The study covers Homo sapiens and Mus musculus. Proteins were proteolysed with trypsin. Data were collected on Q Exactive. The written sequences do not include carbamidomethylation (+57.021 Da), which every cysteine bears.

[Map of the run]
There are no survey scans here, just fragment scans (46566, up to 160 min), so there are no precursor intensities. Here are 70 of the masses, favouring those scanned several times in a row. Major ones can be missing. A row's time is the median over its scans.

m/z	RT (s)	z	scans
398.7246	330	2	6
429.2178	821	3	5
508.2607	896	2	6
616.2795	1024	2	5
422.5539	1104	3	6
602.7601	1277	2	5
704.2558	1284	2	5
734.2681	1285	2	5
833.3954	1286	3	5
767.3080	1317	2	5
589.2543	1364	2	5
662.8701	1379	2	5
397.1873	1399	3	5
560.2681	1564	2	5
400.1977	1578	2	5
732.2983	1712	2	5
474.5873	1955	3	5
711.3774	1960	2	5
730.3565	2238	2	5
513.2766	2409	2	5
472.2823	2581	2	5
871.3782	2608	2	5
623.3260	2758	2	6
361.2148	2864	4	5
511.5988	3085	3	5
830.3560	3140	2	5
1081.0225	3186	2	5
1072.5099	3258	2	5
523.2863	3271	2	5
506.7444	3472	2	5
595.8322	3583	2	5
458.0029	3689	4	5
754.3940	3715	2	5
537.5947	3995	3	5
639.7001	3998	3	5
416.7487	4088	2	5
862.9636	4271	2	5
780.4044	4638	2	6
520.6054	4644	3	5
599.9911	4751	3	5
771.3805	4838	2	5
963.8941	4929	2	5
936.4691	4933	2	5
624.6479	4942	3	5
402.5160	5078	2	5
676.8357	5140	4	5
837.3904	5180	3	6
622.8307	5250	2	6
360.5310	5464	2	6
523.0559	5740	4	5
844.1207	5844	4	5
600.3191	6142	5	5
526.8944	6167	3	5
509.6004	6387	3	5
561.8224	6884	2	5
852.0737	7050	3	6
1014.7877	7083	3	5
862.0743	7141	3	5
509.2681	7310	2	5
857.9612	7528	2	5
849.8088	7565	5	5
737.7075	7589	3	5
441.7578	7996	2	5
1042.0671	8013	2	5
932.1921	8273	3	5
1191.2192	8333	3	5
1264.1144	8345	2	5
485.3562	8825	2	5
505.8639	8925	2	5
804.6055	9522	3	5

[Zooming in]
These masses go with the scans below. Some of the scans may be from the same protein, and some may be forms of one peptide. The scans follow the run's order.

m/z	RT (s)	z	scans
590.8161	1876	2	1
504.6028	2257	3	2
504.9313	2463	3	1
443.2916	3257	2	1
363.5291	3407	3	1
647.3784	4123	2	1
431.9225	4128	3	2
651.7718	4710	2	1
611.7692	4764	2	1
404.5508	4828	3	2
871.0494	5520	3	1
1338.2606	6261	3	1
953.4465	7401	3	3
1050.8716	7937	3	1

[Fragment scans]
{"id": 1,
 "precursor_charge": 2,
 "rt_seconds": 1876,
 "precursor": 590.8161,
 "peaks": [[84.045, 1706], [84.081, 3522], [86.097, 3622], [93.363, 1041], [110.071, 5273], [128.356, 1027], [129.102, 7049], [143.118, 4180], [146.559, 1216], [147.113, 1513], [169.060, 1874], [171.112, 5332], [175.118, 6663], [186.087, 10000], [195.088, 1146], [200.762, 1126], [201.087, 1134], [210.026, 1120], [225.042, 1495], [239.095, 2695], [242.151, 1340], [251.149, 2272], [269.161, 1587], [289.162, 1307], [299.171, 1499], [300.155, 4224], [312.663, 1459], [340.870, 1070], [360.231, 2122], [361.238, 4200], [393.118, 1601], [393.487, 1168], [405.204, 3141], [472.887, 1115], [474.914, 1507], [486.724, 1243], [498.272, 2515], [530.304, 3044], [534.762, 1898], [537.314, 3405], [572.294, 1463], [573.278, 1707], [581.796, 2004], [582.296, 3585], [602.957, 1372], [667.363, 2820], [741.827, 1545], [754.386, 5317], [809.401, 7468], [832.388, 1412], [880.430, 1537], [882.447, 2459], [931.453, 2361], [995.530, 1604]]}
Best hit: GQLQSHGVQAR (75%)
Protein: RNA-binding protein 10 (RBM10, P98175, Homo sapiens), if the peptide is right
Interpreted peaks: 175.118 [y1] | 530.304 [y5] | 667.363 [y6] | 754.386 [y7] | 882.447 [y8] | 995.530 [y9] | 498.272 [y9++] | 186.087 [b2] | 299.171 [b3] | 169.060 [b2-NH3] | 582.296 [p-NH3++] | 84.045 [imm(Q-NH3)] | 86.097 [imm(L/I)] | 110.071 [imm(H)]

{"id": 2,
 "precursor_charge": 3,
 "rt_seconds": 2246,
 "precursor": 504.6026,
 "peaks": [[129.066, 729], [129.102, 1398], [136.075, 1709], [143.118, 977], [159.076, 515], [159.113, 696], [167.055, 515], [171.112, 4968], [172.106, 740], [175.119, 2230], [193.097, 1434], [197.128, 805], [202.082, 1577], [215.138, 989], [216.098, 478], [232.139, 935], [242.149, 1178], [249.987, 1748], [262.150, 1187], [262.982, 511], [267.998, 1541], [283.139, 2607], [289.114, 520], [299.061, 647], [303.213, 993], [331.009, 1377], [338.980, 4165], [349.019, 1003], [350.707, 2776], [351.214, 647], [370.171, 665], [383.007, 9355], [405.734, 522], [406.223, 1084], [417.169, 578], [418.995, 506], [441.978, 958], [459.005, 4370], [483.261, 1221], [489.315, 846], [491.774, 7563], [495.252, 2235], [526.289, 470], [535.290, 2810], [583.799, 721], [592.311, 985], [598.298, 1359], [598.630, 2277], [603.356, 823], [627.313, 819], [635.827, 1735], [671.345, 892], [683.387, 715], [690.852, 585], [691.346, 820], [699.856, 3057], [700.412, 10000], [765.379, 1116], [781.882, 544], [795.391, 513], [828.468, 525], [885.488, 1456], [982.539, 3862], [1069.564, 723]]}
Best hit: LGASNSPGQPNSVKR (99%)
Protein: RNA-binding protein 25 (RBM25, P49756, Homo sapiens)
Interpreted peaks: 175.119 [y1] | 303.213 [y2] | 489.315 [y4] | 603.356 [y5] | 700.412 [y6] | 350.707 [y6++] | 828.468 [y7] | 885.488 [y8] | 982.539 [y9] | 491.774 [y9++] | 1069.564 [y10] | 535.290 [y10++] | 592.311 [y11++] | 635.827 [y12++] | 671.345 [y13++] | 699.856 [y14++] | 171.112 [b2] | 242.149 [b3] | 627.313 [b7] | 683.387 [y6-NH3] | 405.734 [y7-H2O++] | 406.223 [y7-NH3++] | 483.261 [y9-NH3++] | 526.289 [y10-H2O++] | 583.799 [y11-NH3++] | 690.852 [y14-H2O++] | 691.346 [y14-NH3++] | 143.118 [a2] | 129.066 [int(GA)] | 159.076 [int(AS)] | 202.082 [int(SN)] | 216.098 [int(GAS)] | 283.139 [int(PGQ)] | 289.114 [int(SNS)] | 370.171 [int(SPGQ)]

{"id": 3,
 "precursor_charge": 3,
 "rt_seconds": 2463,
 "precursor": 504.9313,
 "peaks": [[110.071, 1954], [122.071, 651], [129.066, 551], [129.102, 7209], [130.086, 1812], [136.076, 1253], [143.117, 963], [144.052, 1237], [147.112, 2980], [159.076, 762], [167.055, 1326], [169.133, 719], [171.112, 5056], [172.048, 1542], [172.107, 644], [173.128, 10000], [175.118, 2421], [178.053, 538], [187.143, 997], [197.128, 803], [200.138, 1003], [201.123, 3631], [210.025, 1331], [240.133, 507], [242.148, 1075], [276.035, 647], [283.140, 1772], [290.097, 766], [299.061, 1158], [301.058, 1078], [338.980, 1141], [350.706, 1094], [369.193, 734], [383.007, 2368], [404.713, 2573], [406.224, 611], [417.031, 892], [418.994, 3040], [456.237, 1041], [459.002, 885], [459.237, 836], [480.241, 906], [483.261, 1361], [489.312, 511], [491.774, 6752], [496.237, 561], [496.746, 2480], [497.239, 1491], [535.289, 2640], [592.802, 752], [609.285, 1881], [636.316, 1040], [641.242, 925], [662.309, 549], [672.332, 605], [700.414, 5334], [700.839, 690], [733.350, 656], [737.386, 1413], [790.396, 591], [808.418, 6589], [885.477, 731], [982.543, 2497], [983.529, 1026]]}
Compared with scan 2, the neutral mass is about 0.99 Da heavier. Recurring here: that scan's y1, y4, y6, y6++, y8, y9, y9++ and y10++. Shifted by that mass, divided by the ion's charge: that scan's y11++ to 592.802, y12++ to 636.316.
Best hit: LGASN[+0.9840]SPGQPNSVKR (99%)
Protein: RNA-binding protein 25 (RBM25, P49756, Homo sapiens)
Interpreted peaks: 175.118 [y1] | 489.312 [y4] | 700.414 [y6] | 350.706 [y6++] | 885.477 [y8] | 982.543 [y9] | 491.774 [y9++] | 535.289 [y10++] | 592.802 [y11++] | 636.316 [y12++] | 171.112 [b2] | 242.148 [b3] | 406.224 [y7-NH3++] | 483.261 [y9-NH3++] | 143.117 [a2] | 283.140 [int(PGQ)] | 290.097 [int(SN[+0.9840]S)]

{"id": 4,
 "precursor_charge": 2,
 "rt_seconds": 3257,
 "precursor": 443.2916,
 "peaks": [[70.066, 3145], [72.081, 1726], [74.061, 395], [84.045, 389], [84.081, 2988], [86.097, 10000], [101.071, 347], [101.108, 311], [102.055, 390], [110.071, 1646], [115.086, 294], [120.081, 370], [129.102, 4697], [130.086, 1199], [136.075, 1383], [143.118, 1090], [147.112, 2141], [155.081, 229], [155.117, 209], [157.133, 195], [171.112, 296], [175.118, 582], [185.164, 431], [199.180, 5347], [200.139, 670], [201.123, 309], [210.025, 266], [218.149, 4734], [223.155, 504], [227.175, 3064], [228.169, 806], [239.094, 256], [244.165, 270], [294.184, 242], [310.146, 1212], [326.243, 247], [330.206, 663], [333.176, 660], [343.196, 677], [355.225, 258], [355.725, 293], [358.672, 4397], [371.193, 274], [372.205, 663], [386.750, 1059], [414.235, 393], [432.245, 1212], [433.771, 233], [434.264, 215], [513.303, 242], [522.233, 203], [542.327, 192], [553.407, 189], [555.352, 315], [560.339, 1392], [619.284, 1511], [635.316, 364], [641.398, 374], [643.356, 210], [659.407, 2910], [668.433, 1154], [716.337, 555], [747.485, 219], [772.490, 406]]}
Best hit: LLVKVDAK (99%)
Protein: RNA-binding protein 25 (RBM25, P49756, Homo sapiens)
Interpreted peaks: 147.112 [y1] | 218.149 [y2] | 333.176 [y3] | 432.245 [y4] | 560.339 [y5] | 659.407 [y6] | 330.206 [y6++] | 772.490 [y7] | 386.750 [y7++] | 227.175 [b2] | 326.243 [b3] | 553.407 [b5] | 668.433 [b6] | 129.102 [y1-H2O] | 130.086 [y1-NH3] | 200.139 [y2-H2O] | 201.123 [y2-NH3] | 414.235 [y4-H2O] | 542.327 [y5-H2O] | 641.398 [y6-H2O] | 199.180 [a2] | 228.169 [int(VK)] | 343.196 [int(KVD)] | 72.081 [imm(V)] | 84.081 [imm(K-NH3)] | 86.097 [imm(L/I)] | 101.108 [imm(K)]

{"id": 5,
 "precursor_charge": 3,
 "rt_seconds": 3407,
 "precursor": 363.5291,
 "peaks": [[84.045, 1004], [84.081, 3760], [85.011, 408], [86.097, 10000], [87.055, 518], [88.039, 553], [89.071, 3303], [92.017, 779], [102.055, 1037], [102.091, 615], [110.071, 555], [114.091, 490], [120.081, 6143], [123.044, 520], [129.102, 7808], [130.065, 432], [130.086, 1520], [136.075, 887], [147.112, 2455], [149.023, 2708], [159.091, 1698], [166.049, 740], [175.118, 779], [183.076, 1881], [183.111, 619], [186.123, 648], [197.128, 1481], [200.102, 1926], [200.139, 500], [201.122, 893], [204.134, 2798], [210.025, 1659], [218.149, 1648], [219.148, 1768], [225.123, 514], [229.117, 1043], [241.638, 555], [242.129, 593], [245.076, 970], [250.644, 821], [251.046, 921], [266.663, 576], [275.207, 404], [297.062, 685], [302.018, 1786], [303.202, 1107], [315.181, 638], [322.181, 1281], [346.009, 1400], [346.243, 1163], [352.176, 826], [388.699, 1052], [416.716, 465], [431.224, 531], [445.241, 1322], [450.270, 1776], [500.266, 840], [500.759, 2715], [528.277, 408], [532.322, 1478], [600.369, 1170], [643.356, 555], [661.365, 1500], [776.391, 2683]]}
Best hit: AQLDEWKAK (99%)
Protein: RNA-binding protein 25 (RBM25, P49756, Homo sapiens)
Interpreted peaks: 147.112 [y1] | 218.149 [y2] | 346.243 [y3] | 532.322 [y4] | 266.663 [y4++] | 661.365 [y5] | 776.391 [y6] | 388.699 [y6++] | 445.241 [y7++] | 200.102 [b2] | 129.102 [y1-H2O] | 130.086 [y1-NH3] | 200.139 [y2-H2O] | 201.122 [y2-NH3] | 643.356 [y5-H2O] | 322.181 [y5-H2O++] | 500.266 [y8-H2O++] | 500.759 [y8-NH3++] | 183.076 [b2-NH3] | 84.045 [imm(E-H2O)] | 84.081 [imm(K-NH3)] | 86.097 [imm(L/I)] | 88.039 [imm(D)] | 102.055 [imm(E)] | 159.091 [imm(W)]
Another precursor seems to contribute: NTKSPLFVGK [z=3] - 204.134 [y2] | 303.202 [y3] | 431.224 [b4] | 450.270 [y4] | 528.277 [b5]

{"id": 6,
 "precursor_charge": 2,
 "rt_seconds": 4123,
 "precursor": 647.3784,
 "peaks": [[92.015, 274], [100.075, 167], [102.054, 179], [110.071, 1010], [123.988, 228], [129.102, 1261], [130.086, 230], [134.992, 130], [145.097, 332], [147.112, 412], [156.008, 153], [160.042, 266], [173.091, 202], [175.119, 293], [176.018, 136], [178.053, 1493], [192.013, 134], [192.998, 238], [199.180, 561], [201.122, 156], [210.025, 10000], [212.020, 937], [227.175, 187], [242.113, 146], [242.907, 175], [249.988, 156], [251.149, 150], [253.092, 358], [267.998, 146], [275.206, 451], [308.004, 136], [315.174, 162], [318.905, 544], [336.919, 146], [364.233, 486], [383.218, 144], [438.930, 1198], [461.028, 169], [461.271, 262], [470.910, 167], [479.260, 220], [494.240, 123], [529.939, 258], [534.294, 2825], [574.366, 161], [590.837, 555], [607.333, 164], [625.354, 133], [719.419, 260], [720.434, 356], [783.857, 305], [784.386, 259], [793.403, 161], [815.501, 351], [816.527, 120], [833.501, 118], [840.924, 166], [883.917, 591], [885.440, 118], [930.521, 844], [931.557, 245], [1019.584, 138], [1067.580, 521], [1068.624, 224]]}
Best hit: LLHDLQIGEKK (99%)
Protein: RNA-binding protein 25 (RBM25, P49756, Homo sapiens)
Interpreted peaks: 147.112 [y1] | 275.206 [y2] | 461.271 [y4] | 815.501 [y7] | 930.521 [y8] | 1067.580 [y9] | 534.294 [y9++] | 590.837 [y10++] | 227.175 [b2] | 364.233 [b3] | 479.260 [b4] | 129.102 [y1-H2O] | 130.086 [y1-NH3] | 199.180 [a2] | 102.054 [imm(E)] | 110.071 [imm(H)]

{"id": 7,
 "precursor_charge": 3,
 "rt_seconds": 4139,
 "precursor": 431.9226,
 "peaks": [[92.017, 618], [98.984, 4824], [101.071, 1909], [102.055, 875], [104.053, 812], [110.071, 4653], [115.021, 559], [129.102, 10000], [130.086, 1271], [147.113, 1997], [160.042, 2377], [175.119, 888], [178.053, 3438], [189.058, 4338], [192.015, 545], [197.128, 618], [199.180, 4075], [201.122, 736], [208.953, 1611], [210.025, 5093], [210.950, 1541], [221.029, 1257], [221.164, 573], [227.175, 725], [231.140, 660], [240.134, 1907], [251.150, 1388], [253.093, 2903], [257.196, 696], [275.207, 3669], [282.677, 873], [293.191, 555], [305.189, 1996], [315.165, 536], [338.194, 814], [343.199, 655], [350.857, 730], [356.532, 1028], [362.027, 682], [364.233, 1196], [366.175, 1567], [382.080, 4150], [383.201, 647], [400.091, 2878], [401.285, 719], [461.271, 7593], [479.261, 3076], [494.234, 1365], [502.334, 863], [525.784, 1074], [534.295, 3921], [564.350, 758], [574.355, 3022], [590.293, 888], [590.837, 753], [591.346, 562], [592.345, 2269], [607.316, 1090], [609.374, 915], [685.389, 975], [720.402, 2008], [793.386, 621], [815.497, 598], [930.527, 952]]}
The same neutral mass as scan 6, in a different charge state and at about the same time. Shared peaks include scan 6's b4, y1, y2, y4, y7, y8, y9++ and y10++.
Best hit: LLHDLQIGEKK (99%)
Protein: RNA-binding protein 25 (RBM25, P49756, Homo sapiens)
Interpreted peaks: 147.113 [y1] | 275.207 [y2] | 461.271 [y4] | 231.140 [y4++] | 574.355 [y5] | 815.497 [y7] | 930.527 [y8] | 534.295 [y9++] | 356.532 [y9+++] | 590.837 [y10++] | 227.175 [b2] | 364.233 [b3] | 479.261 [b4] | 240.134 [b4++] | 592.345 [b5] | 720.402 [b6] | 129.102 [y1-H2O] | 130.086 [y1-NH3] | 257.196 [y2-H2O] | 685.389 [y6-NH3] | 343.199 [y6-NH3++] | 525.784 [y9-NH3++] | 199.180 [a2] | 564.350 [a5] | 315.165 [int(GEK)] | 366.175 [int(LHD)] | 494.234 [int(HDLQ)] | 101.071 [imm(Q)] | 102.055 [imm(E)] | 110.071 [imm(H)]

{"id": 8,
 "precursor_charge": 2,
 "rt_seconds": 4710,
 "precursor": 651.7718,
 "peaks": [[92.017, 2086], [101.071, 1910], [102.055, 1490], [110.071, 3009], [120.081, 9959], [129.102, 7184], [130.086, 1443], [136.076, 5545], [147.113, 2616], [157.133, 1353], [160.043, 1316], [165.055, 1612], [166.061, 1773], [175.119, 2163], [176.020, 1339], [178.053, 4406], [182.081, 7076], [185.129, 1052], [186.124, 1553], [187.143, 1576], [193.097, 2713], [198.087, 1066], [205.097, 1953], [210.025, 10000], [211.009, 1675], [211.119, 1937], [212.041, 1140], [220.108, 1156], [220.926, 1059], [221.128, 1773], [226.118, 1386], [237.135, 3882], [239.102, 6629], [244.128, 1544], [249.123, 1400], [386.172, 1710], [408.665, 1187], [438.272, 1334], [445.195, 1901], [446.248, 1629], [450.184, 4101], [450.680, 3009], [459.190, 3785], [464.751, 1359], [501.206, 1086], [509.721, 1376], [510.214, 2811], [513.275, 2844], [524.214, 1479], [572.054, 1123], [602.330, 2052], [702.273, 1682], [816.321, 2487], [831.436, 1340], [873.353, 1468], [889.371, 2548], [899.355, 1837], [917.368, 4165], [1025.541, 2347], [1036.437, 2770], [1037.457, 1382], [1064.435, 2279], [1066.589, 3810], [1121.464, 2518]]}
Best hit: ARCGPCNTFGY (99%)
Protein: Keratin, type I cuticular Ha3-I (KRT33A, O76009, Homo sapiens) (or a close relative), a common contaminant
Interpreted peaks: 182.081 [y1] | 239.102 [y2] | 386.172 [y3] | 445.195 [b4] | 702.273 [b6] | 816.321 [b7] | 408.665 [b7++] | 917.368 [b8] | 459.190 [b8++] | 1064.435 [b9] | 1121.464 [b10] | 211.119 [b2-NH3] | 899.355 [b8-H2O] | 450.184 [b8-H2O++] | 450.680 [b8-NH3++] | 524.214 [b9-NH3++] | 889.371 [a8] | 1036.437 [a9] | 120.081 [imm(F)] | 136.076 [imm(Y)]

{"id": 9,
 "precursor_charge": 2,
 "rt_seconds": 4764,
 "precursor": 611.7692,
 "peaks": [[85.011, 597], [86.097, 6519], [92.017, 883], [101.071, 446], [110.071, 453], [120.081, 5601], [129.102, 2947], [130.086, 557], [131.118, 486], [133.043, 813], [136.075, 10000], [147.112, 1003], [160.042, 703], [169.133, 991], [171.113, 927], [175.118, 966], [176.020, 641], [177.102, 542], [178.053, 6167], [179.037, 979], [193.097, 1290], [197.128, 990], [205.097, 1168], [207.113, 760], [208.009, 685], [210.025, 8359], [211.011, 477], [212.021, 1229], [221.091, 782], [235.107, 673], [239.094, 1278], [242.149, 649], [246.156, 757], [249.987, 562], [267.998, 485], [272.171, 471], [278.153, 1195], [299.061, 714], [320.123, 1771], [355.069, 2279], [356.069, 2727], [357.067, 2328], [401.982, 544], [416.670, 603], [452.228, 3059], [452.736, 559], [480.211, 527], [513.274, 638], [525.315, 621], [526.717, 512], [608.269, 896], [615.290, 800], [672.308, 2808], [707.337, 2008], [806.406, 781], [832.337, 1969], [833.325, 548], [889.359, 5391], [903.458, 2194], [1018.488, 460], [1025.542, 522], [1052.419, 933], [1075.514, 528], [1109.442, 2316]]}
Best hit: LGYGCGYGGYR (99%)
Protein: Keratin-associated protein 19-7 (KRTAP19-7, Q3SYF9, Homo sapiens) (or a close relative), a common contaminant
Interpreted peaks: 175.118 [y1] | 452.228 [y4] | 615.290 [y5] | 672.308 [y6] | 832.337 [y7] | 416.670 [y7++] | 889.359 [y8] | 1052.419 [y9] | 526.717 [y9++] | 1109.442 [y10] | 171.113 [b2] | 86.097 [imm(L/I)] | 133.043 [imm(C(cam))] | 136.075 [imm(Y)]
Another precursor seems to contribute: FGDPVVQSDMK [z=2] - 147.112 [y1] | 205.097 [b2] | 278.153 [y2] | 320.123 [b3] | 480.211 [y4] | 608.269 [y5] | 707.337 [y6] | 806.406 [y7] | 903.458 [y8] | 1018.488 [y9]

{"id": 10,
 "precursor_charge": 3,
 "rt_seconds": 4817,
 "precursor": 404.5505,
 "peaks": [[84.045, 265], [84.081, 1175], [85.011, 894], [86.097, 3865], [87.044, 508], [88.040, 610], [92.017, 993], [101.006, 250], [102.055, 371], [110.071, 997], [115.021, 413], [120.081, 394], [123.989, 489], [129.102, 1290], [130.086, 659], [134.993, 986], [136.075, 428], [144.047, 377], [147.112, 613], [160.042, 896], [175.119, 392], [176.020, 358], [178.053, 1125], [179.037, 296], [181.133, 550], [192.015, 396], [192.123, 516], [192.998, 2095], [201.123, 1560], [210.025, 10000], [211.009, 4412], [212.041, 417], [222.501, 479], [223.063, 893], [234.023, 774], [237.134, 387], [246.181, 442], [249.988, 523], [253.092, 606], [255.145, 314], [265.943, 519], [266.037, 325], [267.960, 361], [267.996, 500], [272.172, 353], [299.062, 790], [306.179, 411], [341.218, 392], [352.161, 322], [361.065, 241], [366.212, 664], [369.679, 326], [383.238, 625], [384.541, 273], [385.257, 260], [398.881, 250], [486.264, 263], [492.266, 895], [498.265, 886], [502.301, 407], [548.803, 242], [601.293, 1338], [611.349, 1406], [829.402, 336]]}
Best hit: DLRESPAQAPK (90%)
Protein: Probable G-protein coupled receptor 179 (GPR179, Q6PRD1, Homo sapiens)
Interpreted peaks: 147.112 [y1] | 611.349 [y6] | 306.179 [y6++] | 492.266 [y9++] | 548.803 [y10++] | 601.293 [b5] | 129.102 [y1-H2O] | 130.086 [y1-NH3] | 88.040 [a1] | 201.123 [a2] | 486.264 [int(LRES)] | 84.045 [imm(E-H2O)] | 84.081 [imm(K-NH3)] | 86.097 [imm(L/I)] | 102.055 [imm(E)]

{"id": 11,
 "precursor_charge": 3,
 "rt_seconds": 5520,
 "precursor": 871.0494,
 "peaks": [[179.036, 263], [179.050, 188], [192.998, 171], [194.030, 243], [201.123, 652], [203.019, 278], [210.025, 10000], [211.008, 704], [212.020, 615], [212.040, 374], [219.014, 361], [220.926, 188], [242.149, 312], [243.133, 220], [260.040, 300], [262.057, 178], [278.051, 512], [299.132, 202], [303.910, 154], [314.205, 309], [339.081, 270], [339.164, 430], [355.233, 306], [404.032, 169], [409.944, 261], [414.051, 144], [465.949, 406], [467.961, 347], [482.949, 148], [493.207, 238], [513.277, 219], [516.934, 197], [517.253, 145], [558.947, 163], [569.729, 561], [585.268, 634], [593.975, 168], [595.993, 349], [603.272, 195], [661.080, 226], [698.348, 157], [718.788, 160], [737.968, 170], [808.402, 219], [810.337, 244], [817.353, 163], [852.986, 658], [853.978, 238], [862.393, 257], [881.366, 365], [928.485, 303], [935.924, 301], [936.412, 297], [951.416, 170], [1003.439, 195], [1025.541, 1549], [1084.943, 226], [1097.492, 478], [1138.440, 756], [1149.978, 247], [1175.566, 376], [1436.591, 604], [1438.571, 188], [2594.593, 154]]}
Best hit: SLLESEDCKLPSNPCATTN[+0.9840]ACDK (85%)
Protein: Keratin, type I cuticular Ha3-I (KRT33A, O76009, Homo sapiens) (or a close relative), a common contaminant
Interpreted peaks: 493.207 [y4] | 810.337 [y7] | 881.366 [y8] | 1138.440 [y10] | 569.729 [y10++] | 1436.591 [y13] | 718.788 [y13++] | 1084.943 [y19++] | 201.123 [b2] | 314.205 [b3] | 1175.566 [b10]

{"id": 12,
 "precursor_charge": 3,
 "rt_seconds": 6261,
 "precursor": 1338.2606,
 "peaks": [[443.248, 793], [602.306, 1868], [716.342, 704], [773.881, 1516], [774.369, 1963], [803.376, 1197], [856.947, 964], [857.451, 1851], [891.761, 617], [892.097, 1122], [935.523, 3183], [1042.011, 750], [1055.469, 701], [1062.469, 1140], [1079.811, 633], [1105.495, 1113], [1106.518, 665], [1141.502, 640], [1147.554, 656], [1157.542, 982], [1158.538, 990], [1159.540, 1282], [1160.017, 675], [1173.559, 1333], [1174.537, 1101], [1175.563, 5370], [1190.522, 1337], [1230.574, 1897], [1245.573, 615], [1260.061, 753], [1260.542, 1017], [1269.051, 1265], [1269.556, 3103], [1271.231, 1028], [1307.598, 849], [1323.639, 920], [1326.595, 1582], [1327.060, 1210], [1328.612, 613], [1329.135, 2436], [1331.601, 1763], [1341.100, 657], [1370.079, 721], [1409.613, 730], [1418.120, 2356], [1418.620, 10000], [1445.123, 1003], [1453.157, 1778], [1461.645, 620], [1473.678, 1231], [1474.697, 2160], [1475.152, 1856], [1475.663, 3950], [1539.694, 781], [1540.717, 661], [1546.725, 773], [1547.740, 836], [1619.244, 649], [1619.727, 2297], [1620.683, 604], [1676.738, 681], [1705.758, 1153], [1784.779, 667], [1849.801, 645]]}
Best hit: SLLESEDCKLPSNPCATTN[+0.9840]ACDKSTGPCISNPCGLR selected as M+2 (85%); else SLLESEDCKLPSN[+0.9840]PCATTNACDKSTGPCISNPCGLR selected as M+2 (5%)
Protein: Keratin, type I cuticular Ha3-I (KRT33A, O76009, Homo sapiens) (or a close relative), a common contaminant
Interpreted peaks for the leading candidate: 602.306 [y5] | 716.342 [y6] | 803.376 [y7] | 1173.559 [y10] | 1230.574 [y11] | 1331.601 [y12] | 1546.725 [y14] | 773.881 [y14++] | 1105.495 [y20++] | 1269.556 [y23++] | 1370.079 [y25++] | 1418.620 [y26++] | 1475.152 [y27++] | 1619.244 [y29++] | 1676.738 [y30++] | 1784.779 [y32++] | 443.248 [b4] | 1062.469 [b9] | 1175.563 [b10] | 1473.678 [b13] | 1260.542 [y23-H2O++] | 1409.613 [y26-H2O++] | 1157.542 [b10-H2O] | 1158.538 [b10-NH3] | 1159.540 [b10-NH3 M+1] | 1475.663 [y27++ M+1] | 1547.740 [y14 M+1]

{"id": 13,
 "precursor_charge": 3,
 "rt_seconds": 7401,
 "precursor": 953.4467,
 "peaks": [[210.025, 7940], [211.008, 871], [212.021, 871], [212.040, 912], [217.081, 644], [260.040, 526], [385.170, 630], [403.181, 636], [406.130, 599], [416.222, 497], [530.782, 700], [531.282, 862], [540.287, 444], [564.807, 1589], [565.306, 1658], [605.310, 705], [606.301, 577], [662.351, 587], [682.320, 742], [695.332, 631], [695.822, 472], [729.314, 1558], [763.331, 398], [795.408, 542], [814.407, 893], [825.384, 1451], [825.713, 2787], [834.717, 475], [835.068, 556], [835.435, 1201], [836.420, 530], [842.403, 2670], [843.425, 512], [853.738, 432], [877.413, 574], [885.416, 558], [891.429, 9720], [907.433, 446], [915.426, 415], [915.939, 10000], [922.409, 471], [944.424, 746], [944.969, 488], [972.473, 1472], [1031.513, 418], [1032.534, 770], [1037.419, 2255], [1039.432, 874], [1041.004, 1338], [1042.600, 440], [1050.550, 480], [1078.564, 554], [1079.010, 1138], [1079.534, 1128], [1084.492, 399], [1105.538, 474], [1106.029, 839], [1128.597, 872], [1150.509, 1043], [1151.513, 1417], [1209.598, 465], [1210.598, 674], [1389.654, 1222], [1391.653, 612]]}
Best hit: ESLQN[+0.9840]QQNAHTSRMLQVCQREGSR (15%); else ESLQNQQN[+0.9840]AHTSRMLQVCQREGSR (10%); else ESLQNQ[+0.9840]QNAHTSRMLQVCQREGSR (5%); else ESLQ[+0.9840]NQQNAHTSRMLQVCQREGSR (5%)
Protein: Probable G-protein coupled receptor 179 (GPR179, Q6PRD1, Homo sapiens), if the peptide is right
Interpreted peaks for the leading candidate: 682.320 [y11++] | 1079.534 [y18++] | 217.081 [b2] | 1151.513 [b10]

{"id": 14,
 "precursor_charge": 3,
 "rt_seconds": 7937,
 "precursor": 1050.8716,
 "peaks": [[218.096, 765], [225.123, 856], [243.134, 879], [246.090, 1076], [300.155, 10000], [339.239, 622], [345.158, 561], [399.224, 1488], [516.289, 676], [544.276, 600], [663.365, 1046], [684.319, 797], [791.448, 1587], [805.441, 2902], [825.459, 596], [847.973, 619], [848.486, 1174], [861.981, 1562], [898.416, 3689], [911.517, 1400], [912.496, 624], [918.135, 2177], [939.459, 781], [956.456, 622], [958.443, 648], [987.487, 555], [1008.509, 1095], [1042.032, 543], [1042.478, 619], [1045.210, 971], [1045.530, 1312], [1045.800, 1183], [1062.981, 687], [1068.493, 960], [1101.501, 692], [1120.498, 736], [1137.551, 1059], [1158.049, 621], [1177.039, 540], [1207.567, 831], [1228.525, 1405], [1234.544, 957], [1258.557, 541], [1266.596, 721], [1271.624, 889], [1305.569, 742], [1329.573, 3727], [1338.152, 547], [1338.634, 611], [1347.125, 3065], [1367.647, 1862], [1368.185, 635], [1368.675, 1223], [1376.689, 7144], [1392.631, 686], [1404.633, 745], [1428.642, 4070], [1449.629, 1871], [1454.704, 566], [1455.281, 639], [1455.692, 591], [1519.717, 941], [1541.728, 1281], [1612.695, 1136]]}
Best hit: [+42.0106]-SIGVPIKVLHEAEGHIVTCETNTGEVYR (90%)
Protein: Small nuclear ribonucleoprotein Sm D3 (SNRPD3, P62318, Homo sapiens)
Interpreted peaks: 939.459 [y8] | 1068.493 [y9] | 1228.525 [y10] | 1329.573 [y11] | 1428.642 [y12] | 1541.728 [y13] | 1101.501 [y19++] | 1158.049 [y20++] | 1207.567 [y21++] | 1271.624 [y22++] | 1376.689 [y24++] | 243.134 [b2] | 300.155 [b3] | 399.224 [b4] | 805.441 [b15++] | 861.981 [b16++] | 911.517 [b17++] | 1368.185 [y24-NH3++] | 225.123 [b2-H2O] | 339.239 [int(PIK)]
Another precursor seems to contribute: NMVDPKDIDDDLEGEVTEECGKFGAVNR [z=3] - 246.090 [b2] | 345.158 [b3] | 516.289 [y5] | 791.448 [y7] | 1008.509 [y9] | 1137.551 [y10] | 1266.596 [y11]

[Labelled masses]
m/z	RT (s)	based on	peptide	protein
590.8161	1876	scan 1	GQLQSHGVQAR (uncertain)	RBM10, if the peptide is right
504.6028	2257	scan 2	LGASNSPGQPNSVKR	RBM25
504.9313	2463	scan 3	LGASN[+0.9840]SPGQPNSVKR	RBM25
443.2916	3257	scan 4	LLVKVDAK	RBM25
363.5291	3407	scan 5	AQLDEWKAK	RBM25
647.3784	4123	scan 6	LLHDLQIGEKK	RBM25
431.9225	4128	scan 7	LLHDLQIGEKK	RBM25
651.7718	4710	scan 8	ARCGPCNTFGY	KRT33A of Homo sapiens (or a close relative), a contaminant
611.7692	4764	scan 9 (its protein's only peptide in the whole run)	LGYGCGYGGYR	KRTAP19-7 of Homo sapiens (or a close relative), a contaminant (rests on one peptide)
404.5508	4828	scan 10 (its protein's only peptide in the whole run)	DLRESPAQAPK	GPR179 (rests on one peptide)
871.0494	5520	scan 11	SLLESEDCKLPSNPCATTN[+0.9840]ACDK	KRT33A of Homo sapiens (or a close relative), a contaminant
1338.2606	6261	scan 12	SLLESEDCKLPSNPCATTN[+0.9840]ACDKSTGPCISNPCGLR selected as M+2	KRT33A of Homo sapiens (or a close relative), a contaminant
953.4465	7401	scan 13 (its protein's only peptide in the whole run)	ESLQN[+0.9840]QQNAHTSRMLQVCQREGSR (only a guess)	GPR179, if the peptide is right (rests on one peptide)
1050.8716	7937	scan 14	[+42.0106]-SIGVPIKVLHEAEGHIVTCETNTGEVYR	SNRPD3

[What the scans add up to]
- Scans 2, 3, 4, 5, 6 and 7: 4 peptides of RNA-binding protein 25 (RBM25, P49756, Homo sapiens). These scans cover residues 146-164, 167-175 and 672-686 of its 843 residues.
- Scans 8, 11 and 12: 3 peptides of Keratin, type I cuticular Ha3-I (KRT33A, O76009, Homo sapiens), a common contaminant. These scans cover residues 358-404 of its 404 residues.